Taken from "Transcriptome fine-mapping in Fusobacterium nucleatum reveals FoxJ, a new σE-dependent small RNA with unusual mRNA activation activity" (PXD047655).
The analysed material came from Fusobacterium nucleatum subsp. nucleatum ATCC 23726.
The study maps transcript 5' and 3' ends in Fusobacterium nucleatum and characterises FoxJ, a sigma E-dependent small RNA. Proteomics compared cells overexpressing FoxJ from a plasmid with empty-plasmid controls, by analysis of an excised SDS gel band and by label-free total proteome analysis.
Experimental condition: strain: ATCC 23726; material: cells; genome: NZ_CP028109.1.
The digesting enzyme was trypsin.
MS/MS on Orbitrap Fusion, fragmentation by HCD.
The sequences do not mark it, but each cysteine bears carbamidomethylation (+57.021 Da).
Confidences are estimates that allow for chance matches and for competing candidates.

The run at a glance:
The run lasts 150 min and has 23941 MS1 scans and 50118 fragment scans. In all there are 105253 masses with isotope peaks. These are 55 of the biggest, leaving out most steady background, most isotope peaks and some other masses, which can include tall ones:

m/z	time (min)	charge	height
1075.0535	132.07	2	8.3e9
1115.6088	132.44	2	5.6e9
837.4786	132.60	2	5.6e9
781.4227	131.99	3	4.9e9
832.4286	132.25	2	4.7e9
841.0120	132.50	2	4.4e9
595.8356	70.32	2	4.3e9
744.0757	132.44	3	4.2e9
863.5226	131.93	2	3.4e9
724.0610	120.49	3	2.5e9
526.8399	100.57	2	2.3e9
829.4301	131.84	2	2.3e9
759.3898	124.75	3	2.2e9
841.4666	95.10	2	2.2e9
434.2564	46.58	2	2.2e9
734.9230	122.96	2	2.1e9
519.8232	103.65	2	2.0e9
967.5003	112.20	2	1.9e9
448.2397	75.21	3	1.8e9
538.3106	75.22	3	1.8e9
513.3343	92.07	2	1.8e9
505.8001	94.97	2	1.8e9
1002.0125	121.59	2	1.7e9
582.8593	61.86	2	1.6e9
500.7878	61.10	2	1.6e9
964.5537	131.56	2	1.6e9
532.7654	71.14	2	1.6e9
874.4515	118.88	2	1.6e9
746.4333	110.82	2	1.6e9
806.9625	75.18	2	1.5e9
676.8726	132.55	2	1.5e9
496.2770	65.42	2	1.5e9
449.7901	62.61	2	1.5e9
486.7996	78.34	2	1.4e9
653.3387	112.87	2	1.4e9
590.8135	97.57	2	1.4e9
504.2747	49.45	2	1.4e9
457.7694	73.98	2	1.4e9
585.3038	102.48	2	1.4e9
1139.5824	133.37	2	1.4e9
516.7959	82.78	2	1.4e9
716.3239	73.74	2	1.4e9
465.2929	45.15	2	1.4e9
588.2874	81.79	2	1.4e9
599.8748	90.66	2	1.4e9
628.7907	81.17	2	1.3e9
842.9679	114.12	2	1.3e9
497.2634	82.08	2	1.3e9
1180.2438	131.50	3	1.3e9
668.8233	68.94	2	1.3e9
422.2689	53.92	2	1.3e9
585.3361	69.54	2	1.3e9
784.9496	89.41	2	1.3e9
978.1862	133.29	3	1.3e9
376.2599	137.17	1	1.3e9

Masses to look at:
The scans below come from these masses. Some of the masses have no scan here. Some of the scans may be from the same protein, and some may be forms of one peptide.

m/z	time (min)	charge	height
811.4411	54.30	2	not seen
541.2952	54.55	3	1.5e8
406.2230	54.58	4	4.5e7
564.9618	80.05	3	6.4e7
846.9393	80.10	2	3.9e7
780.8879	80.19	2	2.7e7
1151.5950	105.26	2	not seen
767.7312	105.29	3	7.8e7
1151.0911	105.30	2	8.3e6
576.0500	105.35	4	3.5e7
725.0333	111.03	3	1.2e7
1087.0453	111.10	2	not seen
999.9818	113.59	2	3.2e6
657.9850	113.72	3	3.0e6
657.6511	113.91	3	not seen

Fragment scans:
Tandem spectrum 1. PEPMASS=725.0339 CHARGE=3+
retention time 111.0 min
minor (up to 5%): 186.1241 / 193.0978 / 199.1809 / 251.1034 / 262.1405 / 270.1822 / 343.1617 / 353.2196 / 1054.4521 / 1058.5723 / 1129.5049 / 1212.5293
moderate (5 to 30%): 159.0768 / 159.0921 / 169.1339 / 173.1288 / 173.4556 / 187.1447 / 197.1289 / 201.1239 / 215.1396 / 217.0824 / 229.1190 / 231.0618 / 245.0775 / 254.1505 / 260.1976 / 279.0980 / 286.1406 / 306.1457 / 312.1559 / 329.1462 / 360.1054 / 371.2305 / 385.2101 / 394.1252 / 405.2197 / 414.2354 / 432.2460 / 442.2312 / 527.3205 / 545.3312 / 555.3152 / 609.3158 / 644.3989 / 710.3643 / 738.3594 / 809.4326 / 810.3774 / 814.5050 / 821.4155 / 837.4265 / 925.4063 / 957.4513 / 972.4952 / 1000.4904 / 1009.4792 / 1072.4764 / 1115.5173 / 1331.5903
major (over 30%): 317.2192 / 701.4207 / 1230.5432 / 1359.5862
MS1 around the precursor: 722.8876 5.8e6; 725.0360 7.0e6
Peak labels: [(159.0768, "b2"), (201.1239, "int. EV-CO"), (217.0824, "int. DE-CO"), (229.1190, "int. EV"), (231.0618, "int. DD"), (245.0775, "int. DE"), (251.1034, "int. YD-CO"), (260.1976, "y2"), (270.1822, "int. IGV"), (279.0980, "int. YD"), (286.1406, "int. IDG"), (306.1457, "b3"), (317.2192, "y3"), (360.1054, "int. DDE"), (385.2101, "int. GVID"), (394.1252, "int. YDD"), (414.2354, "y4-H2O"), (432.2460, "y4"), (527.3205, "y5-H2O"), (545.3312, "y5"), (609.3158, "b5"), (644.3989, "y6"), (701.4207, "y7"), (710.3643, "a6"), (738.3594, "b6"), (809.4326, "a7"), (814.5050, "y8"), (837.4265, "b7"), (957.4513, "b17++"), (972.4952, "a8"), (1000.4904, "b8"), (1058.5723, "y10"), (1115.5173, "b9"), (1212.5293, "b10-H2O"), (1230.5432, "b10"), (1331.5903, "a11"), (1359.5862, "b11")]
ID: TGFFREVYDDEIGVIDGIK 99%
Source protein: Glutaconyl-CoA decarboxylase subunit alpha (gcdA, D5RC23)

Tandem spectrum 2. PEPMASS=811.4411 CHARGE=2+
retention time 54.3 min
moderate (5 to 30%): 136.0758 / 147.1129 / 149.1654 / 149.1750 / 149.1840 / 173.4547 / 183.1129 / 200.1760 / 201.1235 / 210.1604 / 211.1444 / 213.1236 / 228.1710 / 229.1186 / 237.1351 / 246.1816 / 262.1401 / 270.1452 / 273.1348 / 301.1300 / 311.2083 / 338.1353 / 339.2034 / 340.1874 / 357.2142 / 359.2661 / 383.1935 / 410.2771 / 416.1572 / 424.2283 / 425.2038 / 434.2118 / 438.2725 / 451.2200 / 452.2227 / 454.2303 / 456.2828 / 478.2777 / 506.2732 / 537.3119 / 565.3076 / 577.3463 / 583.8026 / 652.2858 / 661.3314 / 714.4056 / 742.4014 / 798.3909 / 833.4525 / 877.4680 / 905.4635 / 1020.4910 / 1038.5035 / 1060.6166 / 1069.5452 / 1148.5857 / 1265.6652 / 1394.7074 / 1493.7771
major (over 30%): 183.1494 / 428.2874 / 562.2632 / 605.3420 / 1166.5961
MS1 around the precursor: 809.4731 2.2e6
Peak labels: [(136.0758, "immonium Y"), (147.1129, "y1"), (200.1760, "a2"), (201.1235, "int. VE-CO"), (210.1604, "b2-H2O"), (211.1444, "b2-NH3"), (228.1710, "b2"), (229.1186, "int. VE"), (237.1351, "int. HV"), (262.1401, "y2"), (273.1348, "int. HY-CO"), (301.1300, "int. HY"), (339.2034, "b3-H2O"), (340.1874, "b3-NH3"), (357.2142, "b3"), (383.1935, "int. EVPG"), (416.1572, "int. HYD"), (425.2038, "y3"), (428.2874, "a4"), (438.2725, "b4-H2O"), (456.2828, "b4"), (506.2732, "int. PGTIH"), (562.2632, "y4"), (583.8026, "y10++"), (605.3420, "int. PGTIHV"), (661.3314, "y5"), (798.3909, "y6"), (1060.6166, "b10"), (1069.5452, "y9"), (1148.5857, "y10-H2O"), (1166.5961, "y10"), (1265.6652, "y11"), (1394.7074, "y12"), (1493.7771, "y13")]
ID: KVEVPGTIHVHYDK 99%
Source protein: Glutaconyl-CoA decarboxylase subunit alpha (gcdA, D5RC23)

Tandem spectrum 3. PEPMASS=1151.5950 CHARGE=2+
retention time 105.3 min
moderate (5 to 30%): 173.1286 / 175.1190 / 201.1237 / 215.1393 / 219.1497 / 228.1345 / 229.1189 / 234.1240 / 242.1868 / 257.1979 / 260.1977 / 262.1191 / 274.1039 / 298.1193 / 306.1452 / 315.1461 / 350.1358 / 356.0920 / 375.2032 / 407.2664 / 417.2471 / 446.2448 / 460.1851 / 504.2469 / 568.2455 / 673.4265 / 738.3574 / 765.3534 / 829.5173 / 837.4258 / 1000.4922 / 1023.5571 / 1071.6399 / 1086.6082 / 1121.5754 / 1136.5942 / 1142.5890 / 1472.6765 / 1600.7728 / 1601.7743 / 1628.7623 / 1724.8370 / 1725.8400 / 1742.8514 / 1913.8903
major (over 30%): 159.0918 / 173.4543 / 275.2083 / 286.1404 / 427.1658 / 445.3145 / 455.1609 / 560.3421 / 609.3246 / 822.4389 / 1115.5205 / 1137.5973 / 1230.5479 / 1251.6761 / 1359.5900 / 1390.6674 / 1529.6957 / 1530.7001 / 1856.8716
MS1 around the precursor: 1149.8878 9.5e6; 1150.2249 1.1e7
Peak labels: [(201.1237, "int. EV-CO"), (229.1189, "int. EV"), (242.1868, "int. IK"), (257.1979, "y2-H2O"), (275.2083, "y2"), (286.1404, "int. IDG"), (306.1452, "b3"), (445.3145, "y4"), (560.3421, "y5"), (673.4265, "y6"), (738.3574, "b6"), (765.3534, "b13++"), (829.5173, "y8"), (837.4258, "b7"), (1000.4922, "b8"), (1071.6399, "y10"), (1115.5205, "b9"), (1142.5890, "p-NH3++"), (1230.5479, "b10"), (1359.5900, "b11"), (1472.6765, "b12"), (1529.6957, "b13"), (1530.7001, "b13 iso1"), (1600.7728, "a14"), (1601.7743, "a14 iso1"), (1628.7623, "b14"), (1724.8370, "b15-NH3"), (1725.8400, "b15-NH3 iso1"), (1856.8716, "b16"), (1913.8903, "b17")]
ID: TGFFREVYDDEIGVIDGIKK at M+1 99%
Source protein: Glutaconyl-CoA decarboxylase subunit alpha (gcdA, D5RC23)

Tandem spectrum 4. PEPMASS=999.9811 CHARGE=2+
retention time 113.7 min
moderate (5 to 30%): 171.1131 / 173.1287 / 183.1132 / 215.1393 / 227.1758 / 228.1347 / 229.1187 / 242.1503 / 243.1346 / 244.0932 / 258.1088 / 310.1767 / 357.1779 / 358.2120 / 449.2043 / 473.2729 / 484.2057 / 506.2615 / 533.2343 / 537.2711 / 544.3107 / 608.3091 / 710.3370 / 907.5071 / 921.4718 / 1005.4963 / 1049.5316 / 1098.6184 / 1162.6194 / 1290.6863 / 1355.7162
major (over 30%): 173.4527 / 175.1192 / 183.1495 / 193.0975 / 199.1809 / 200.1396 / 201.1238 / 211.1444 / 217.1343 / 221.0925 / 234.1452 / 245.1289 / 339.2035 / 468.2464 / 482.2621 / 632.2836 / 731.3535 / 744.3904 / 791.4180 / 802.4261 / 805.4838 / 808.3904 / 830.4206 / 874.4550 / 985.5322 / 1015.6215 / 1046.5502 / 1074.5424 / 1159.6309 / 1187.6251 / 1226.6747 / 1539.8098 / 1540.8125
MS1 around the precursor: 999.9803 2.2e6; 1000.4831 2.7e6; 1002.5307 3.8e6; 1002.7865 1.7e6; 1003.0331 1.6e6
Peak labels: [(193.0975, "a2"), (200.1396, "y2-H2O"), (201.1238, "y2-NH3"), (221.0925, "b2"), (449.2043, "b4"), (473.2729, "y5-CH4SO"), (537.2711, "y5"), (544.3107, "y6-CH4SO"), (608.3091, "y6"), (744.3904, "y8-CH4SO"), (808.3904, "y8"), (921.4718, "y9"), (985.5322, "y10-CH4SO"), (1049.5316, "y10"), (1098.6184, "y11-CH4SO"), (1162.6194, "y11"), (1226.6747, "y13-CH4SO"), (1290.6863, "y13"), (1355.7162, "y14-CH4SO")]
ID: GYIDMEGAIQIAEATM(ox)AAK 90%
Source protein: Glutaconyl-CoA decarboxylase subunit alpha (gcdA, D5RC23)

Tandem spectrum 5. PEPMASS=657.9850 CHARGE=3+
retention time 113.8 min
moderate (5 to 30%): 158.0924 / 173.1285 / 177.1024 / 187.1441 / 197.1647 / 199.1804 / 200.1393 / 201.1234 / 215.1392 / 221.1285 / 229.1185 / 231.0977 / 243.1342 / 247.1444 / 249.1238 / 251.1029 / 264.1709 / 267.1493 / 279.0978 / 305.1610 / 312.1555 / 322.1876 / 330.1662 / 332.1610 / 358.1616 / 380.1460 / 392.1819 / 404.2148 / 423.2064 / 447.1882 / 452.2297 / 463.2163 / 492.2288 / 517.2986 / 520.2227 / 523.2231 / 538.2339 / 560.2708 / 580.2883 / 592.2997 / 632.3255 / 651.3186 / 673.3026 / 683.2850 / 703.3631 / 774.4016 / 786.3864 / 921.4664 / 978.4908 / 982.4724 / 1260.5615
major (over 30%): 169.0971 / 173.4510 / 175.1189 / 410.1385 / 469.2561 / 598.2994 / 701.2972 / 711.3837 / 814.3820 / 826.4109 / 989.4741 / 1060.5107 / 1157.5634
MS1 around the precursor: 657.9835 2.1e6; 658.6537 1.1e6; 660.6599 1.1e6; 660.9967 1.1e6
Peak labels: [(158.0924, "y1-NH3"), (169.0971, "int. PA"), (175.1189, "y1"), (201.1234, "int. DL-CO"), (215.1392, "int. LE-CO"), (229.1185, "int. DL"), (243.1342, "int. LE"), (251.1029, "int. DY-CO"), (264.1709, "a2"), (279.0978, "int. DY"), (305.1610, "y2-NH3"), (322.1876, "y2"), (332.1610, "int. PAY"), (358.1616, "int. DLE"), (392.1819, "int. DYL"), (410.1385, "int. YMD"), (423.2064, "b3"), (447.1882, "int. PAYD"), (452.2297, "y3-NH3"), (463.2163, "int. AYDL"), (469.2561, "y3"), (520.2227, "b4-H2O"), (523.2231, "int. MDYL"), (538.2339, "b4"), (560.2708, "int. PAYDL"), (580.2883, "y4-H2O"), (598.2994, "y4"), (673.3026, "a5"), (683.2850, "b5-H2O"), (701.2972, "b5"), (711.3837, "y5"), (786.3864, "a6"), (814.3820, "b6"), (826.4109, "y6"), (982.4724, "b8"), (989.4741, "y7"), (1060.5107, "y8"), (1157.5634, "y9"), (1260.5615, "b10")]
ID: KYMDYLPAYDLEFFR at M+1 99%
Source protein: Glutaconyl-CoA decarboxylase subunit alpha (gcdA, D5RC23)

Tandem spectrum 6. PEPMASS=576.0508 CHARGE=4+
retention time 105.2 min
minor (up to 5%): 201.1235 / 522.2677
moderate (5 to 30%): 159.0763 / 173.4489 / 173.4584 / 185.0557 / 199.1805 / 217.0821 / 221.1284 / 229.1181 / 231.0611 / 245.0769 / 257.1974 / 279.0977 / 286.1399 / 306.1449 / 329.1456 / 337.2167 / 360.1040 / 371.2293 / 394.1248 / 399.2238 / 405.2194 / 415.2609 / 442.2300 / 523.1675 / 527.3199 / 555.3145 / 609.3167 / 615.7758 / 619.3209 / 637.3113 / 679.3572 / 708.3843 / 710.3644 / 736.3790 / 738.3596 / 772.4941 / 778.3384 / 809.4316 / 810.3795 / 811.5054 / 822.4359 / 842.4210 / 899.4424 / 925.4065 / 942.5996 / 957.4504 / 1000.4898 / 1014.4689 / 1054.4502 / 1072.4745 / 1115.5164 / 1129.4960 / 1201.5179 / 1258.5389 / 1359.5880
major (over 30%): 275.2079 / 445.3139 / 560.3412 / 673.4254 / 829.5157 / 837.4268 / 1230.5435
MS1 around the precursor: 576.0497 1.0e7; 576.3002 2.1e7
Compared with scan 1, this peptide measures about 128.09 Da heavier. Recurring here: scan 1's b5, b6, b7, b8, b9, b10, b11 and b17++. Moved by the same mass: scan 1's y3 to 445.3139 (y4 here), y4 to 560.3412 (y5 here), y5 to 673.4254 (y6 here), y6 to 772.4941 (y7 here), y7 to 829.5157 (y8 here).
Peak labels: [(159.0763, "b2"), (201.1235, "int. EV-CO"), (217.0821, "int. DE-CO"), (229.1181, "int. EV"), (231.0611, "int. DD"), (245.0769, "int. DE"), (257.1974, "y2-H2O"), (275.2079, "y2"), (279.0977, "int. YD"), (286.1399, "int. IDG"), (306.1449, "b3"), (337.2167, "y6++"), (360.1040, "int. DDE"), (394.1248, "int. YDD"), (399.2238, "int. EIGV"), (415.2609, "y8++"), (445.3139, "y4"), (523.1675, "int. YDDE"), (527.3199, "y10-H2O++"), (560.3412, "y5"), (609.3167, "b5"), (615.7758, "b10++"), (673.4254, "y6"), (710.3644, "a6"), (738.3596, "b6"), (772.4941, "y7"), (809.4316, "a7"), (811.5054, "y8-H2O"), (829.5157, "y8"), (837.4268, "b7"), (942.5996, "y9"), (957.4504, "b17++"), (1000.4898, "b8"), (1115.5164, "b9"), (1230.5435, "b10"), (1359.5880, "b11")]
ID: TGFFREVYDDEIGVIDGIKK 99%
Source protein: Glutaconyl-CoA decarboxylase subunit alpha (gcdA, D5RC23)

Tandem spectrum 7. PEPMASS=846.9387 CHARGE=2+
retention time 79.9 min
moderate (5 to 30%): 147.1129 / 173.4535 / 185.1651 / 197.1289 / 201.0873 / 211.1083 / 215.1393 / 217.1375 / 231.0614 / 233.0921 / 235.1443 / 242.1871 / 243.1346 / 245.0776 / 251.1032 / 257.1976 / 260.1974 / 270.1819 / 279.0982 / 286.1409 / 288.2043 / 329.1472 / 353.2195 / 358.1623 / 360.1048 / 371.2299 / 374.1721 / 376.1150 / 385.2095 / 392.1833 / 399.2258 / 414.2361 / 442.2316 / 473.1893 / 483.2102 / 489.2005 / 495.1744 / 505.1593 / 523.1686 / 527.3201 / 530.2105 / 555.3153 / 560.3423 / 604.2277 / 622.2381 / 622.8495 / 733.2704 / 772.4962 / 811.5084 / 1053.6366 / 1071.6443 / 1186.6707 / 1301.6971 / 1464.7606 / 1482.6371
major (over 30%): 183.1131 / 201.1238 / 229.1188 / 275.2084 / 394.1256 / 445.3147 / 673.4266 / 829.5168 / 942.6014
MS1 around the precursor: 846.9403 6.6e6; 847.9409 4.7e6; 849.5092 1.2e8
Compared with scan 6, this peptide measures about 608.31 Da lighter. Recurring here: scan 6's y2, y4, y5, y6, y7, y8 and y9. Moved by the same mass: scan 6's b7 to 229.1188 (b2 here), b8 to 392.1833 (b3 here), b10 to 622.2381 (b5 here).
Peak labels: [(147.1129, "y1"), (201.1238, "a2"), (211.1083, "b2-H2O"), (215.1393, "int. EI-CO"), (229.1188, "b2"), (231.0614, "int. DD"), (242.1871, "int. IK"), (243.1346, "int. EI"), (245.0776, "int. DE"), (251.1032, "int. YD-CO"), (257.1976, "y2-H2O"), (270.1819, "int. IGV"), (275.2084, "y2"), (279.0982, "int. YD"), (286.1409, "int. IDG"), (358.1623, "int. DEI"), (360.1048, "int. DDE"), (374.1721, "b3-H2O"), (385.2095, "int. GVID"), (392.1833, "b3"), (394.1256, "int. YDD"), (399.2258, "int. EIGV"), (414.2361, "int. DGIK"), (445.3147, "y4"), (473.1893, "int. DDEI"), (489.2005, "b4-H2O"), (523.1686, "int. YDDE"), (527.3201, "y10-H2O++"), (560.3423, "y5"), (604.2277, "b5-H2O"), (622.2381, "b5"), (673.4266, "y6"), (733.2704, "b6-H2O"), (772.4962, "y7"), (811.5084, "y8-H2O"), (829.5168, "y8"), (942.6014, "y9"), (1053.6366, "y10-H2O"), (1071.6443, "y10"), (1186.6707, "y11"), (1301.6971, "y12"), (1464.7606, "y13")]
ID: EVYDDEIGVIDGIKK 99%
Source protein: Glutaconyl-CoA decarboxylase subunit alpha (gcdA, D5RC23)

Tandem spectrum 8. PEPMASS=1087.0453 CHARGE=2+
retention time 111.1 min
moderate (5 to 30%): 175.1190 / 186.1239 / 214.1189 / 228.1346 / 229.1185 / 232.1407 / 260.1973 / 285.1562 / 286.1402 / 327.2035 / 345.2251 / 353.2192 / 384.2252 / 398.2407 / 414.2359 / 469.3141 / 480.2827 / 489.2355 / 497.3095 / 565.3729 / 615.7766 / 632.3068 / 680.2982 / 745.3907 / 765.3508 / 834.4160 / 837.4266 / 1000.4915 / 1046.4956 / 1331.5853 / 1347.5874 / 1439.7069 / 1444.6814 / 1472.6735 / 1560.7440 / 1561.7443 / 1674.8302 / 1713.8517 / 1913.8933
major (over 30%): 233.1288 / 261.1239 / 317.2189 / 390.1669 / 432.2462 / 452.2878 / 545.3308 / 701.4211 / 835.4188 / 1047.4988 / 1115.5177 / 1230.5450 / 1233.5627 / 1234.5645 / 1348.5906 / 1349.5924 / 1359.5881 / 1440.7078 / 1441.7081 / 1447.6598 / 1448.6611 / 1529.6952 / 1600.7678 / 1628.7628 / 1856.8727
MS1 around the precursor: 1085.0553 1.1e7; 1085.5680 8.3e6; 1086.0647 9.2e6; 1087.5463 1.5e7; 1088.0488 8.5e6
The same neutral mass as scan 1, at another charge and at about the same time. The peaks in common include that scan's b9, b10, b11, y2, y3, y4, y5 and y7.
Peak labels: [(260.1973, "y2"), (286.1402, "int. IDG"), (317.2189, "y3"), (414.2359, "y4-H2O"), (432.2462, "y4"), (545.3308, "y5"), (615.7766, "b10++"), (680.2982, "b11++"), (701.4211, "y7"), (765.3508, "b13++"), (837.4266, "b7"), (1000.4915, "b8"), (1115.5177, "b9"), (1230.5450, "b10"), (1331.5853, "a11"), (1359.5881, "b11"), (1444.6814, "a12"), (1472.6735, "b12"), (1529.6952, "b13"), (1600.7678, "a14"), (1628.7628, "b14"), (1856.8727, "b16"), (1913.8933, "b17")]
ID: TGFFREVYDDEIGVIDGIK 99%
Source protein: Glutaconyl-CoA decarboxylase subunit alpha (gcdA, D5RC23)

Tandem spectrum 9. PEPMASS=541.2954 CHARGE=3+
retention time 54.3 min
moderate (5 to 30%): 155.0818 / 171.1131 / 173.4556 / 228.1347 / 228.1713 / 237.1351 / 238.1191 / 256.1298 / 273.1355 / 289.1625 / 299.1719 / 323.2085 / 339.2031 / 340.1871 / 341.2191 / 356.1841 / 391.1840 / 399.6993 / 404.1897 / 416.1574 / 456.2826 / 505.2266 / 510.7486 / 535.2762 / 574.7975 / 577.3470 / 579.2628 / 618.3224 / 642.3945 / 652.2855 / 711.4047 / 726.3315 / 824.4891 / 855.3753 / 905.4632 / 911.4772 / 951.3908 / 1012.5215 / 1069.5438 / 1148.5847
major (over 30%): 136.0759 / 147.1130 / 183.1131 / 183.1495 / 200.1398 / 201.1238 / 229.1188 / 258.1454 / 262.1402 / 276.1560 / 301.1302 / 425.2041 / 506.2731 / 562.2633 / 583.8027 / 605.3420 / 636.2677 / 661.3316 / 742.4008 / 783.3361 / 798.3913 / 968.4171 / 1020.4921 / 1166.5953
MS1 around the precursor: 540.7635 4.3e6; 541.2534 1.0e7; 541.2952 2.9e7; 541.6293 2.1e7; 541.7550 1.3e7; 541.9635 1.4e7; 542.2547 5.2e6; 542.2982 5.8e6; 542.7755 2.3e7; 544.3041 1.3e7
Same neutral mass as scan 2, at another charge and at about the same time. Shared peaks include scan 2's y2, y3, y4, y5, y6, y9, y10 and y10++.
Peak labels: [(136.0759, "immonium Y"), (147.1130, "y1"), (228.1713, "b2"), (238.1191, "int. PGT-H2O"), (256.1298, "int. PGT"), (262.1402, "y2"), (339.2031, "b3-H2O"), (340.1871, "b3-NH3"), (391.1840, "y6-NH3++"), (399.6993, "y6++"), (416.1574, "int. HYD"), (425.2041, "y3"), (456.2826, "b4"), (506.2731, "int. PGTIH"), (535.2762, "y9++"), (562.2633, "y4"), (574.7975, "y10-H2O++"), (583.8027, "y10++"), (605.3420, "int. PGTIHV"), (661.3316, "y5"), (711.4047, "b7"), (798.3913, "y6"), (824.4891, "b8"), (911.4772, "y7"), (1012.5215, "y8"), (1069.5438, "y9"), (1148.5847, "y10-H2O"), (1166.5953, "y10")]
ID: KVEVPGTIHVHYDK 99%
Source protein: Glutaconyl-CoA decarboxylase subunit alpha (gcdA, D5RC23)

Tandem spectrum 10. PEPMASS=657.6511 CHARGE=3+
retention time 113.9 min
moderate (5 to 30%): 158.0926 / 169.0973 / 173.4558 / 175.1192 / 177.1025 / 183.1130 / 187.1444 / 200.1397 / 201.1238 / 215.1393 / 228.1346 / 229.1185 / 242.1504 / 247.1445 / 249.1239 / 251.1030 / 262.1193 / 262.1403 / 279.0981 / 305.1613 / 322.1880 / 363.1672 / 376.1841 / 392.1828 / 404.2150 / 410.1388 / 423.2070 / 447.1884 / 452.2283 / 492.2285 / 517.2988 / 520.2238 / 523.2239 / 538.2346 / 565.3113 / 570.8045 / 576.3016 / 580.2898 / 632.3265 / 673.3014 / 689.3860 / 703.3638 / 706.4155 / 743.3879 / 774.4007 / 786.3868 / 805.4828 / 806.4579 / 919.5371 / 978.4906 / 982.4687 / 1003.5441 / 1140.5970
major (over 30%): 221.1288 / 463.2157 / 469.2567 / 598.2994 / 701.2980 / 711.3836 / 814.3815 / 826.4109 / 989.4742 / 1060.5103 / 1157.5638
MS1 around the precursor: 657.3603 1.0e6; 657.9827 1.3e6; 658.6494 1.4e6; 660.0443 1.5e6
Peak labels: [(158.0926, "y1-NH3"), (169.0973, "int. PA"), (175.1192, "y1"), (201.1238, "int. DL-CO"), (229.1185, "int. DL"), (251.1030, "int. DY-CO"), (279.0981, "int. DY"), (305.1613, "y2-NH3"), (322.1880, "y2"), (392.1828, "int. DYL"), (410.1388, "int. YMD"), (423.2070, "b3"), (447.1884, "int. PAYD"), (452.2283, "y3-NH3"), (469.2567, "y3"), (520.2238, "b4-H2O"), (523.2239, "int. MDYL"), (538.2346, "b4"), (580.2898, "y4-H2O"), (598.2994, "y4"), (673.3014, "a5"), (701.2980, "b5"), (711.3836, "y5"), (786.3868, "a6"), (814.3815, "b6"), (826.4109, "y6"), (982.4687, "b8"), (989.4742, "y7"), (1060.5103, "y8"), (1157.5638, "y9")]
ID: KYMDYLPAYDLEFFR 99%
Source protein: Glutaconyl-CoA decarboxylase subunit alpha (gcdA, D5RC23)
Looks chimeric with: TFNLAGLIHSNIIISNDK (3+), giving b2 249.1239, y2 262.1403, b3 363.1672, y3 376.1841, y4 463.2157, y5 576.3016, y6 689.3860, y9 1003.5441, y10 1140.5970

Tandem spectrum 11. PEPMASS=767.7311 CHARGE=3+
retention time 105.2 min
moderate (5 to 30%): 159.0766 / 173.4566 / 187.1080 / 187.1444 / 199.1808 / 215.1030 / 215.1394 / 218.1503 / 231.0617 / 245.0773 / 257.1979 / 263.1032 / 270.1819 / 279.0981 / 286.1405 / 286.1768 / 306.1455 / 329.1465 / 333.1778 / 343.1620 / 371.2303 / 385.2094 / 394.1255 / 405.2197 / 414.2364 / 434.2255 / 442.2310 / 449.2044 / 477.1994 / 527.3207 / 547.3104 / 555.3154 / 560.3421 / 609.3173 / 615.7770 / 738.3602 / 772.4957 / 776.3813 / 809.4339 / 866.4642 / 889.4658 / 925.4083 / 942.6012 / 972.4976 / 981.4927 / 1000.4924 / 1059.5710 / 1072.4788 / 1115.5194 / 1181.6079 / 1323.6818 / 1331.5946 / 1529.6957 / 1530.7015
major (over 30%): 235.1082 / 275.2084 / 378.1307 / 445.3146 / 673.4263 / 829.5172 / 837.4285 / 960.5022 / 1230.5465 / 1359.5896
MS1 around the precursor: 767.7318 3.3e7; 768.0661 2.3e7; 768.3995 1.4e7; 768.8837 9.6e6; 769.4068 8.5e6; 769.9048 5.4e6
Same neutral mass as scan 6, at another charge and at about the same time. The peaks in common include scan 6's b11, y2, y4, y5, y6, y7, y8 and y9.
Peak labels: [(159.0766, "b2"), (231.0617, "int. DD"), (245.0773, "int. DE"), (257.1979, "y2-H2O"), (270.1819, "int. IGV"), (275.2084, "y2"), (279.0981, "int. YD"), (286.1405, "int. IDG"), (306.1455, "b3"), (385.2094, "int. GVID"), (394.1255, "int. YDD"), (414.2364, "int. DGIK"), (445.3146, "y4"), (527.3207, "y10-H2O++"), (560.3421, "y5"), (609.3173, "b5"), (615.7770, "b10++"), (673.4263, "y6"), (738.3602, "b6"), (772.4957, "y7"), (809.4339, "a7"), (829.5172, "y8"), (837.4285, "b7"), (942.6012, "y9"), (972.4976, "a8"), (1000.4924, "b8"), (1115.5194, "b9"), (1230.5465, "b10"), (1331.5946, "a11"), (1359.5896, "b11"), (1529.6957, "b13"), (1530.7015, "b13 iso1")]
ID: TGFFREVYDDEIGVIDGIKK 99%
Source protein: Glutaconyl-CoA decarboxylase subunit alpha (gcdA, D5RC23)
Looks chimeric with: DFDVVAINDLTDAK (2+), giving y2 218.1503, b2 263.1032, y3 333.1778, b3 378.1307, y4 434.2255, b4 477.1994, y5 547.3104, y7 776.3813, y8 889.4658, y9 960.5022, y10 1059.5710

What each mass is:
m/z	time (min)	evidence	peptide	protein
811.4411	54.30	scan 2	KVEVPGTIHVHYDK	gcdA
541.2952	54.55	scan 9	KVEVPGTIHVHYDK	gcdA
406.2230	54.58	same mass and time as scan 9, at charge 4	KVEVPGTIHVHYDK	gcdA
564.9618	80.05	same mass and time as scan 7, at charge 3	EVYDDEIGVIDGIKK	gcdA
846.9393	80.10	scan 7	EVYDDEIGVIDGIKK	gcdA
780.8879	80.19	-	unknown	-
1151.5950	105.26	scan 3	TGFFREVYDDEIGVIDGIKK at M+1	gcdA
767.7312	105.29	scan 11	TGFFREVYDDEIGVIDGIKK	gcdA
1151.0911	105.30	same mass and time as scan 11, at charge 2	TGFFREVYDDEIGVIDGIKK	gcdA
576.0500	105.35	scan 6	TGFFREVYDDEIGVIDGIKK	gcdA
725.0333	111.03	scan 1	TGFFREVYDDEIGVIDGIK	gcdA
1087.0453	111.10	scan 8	TGFFREVYDDEIGVIDGIK	gcdA
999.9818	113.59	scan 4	GYIDMEGAIQIAEATM(ox)AAK	gcdA
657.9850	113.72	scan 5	KYMDYLPAYDLEFFR at M+1	gcdA
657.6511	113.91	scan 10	KYMDYLPAYDLEFFR	gcdA

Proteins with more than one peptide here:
- Scans 1, 2, 3, 4, 5, 6, 7, 8, 9, 10 and 11: 6 peptides of Glutaconyl-CoA decarboxylase subunit alpha (gcdA, D5RC23). These scans cover residues 227-293 of its 584 residues.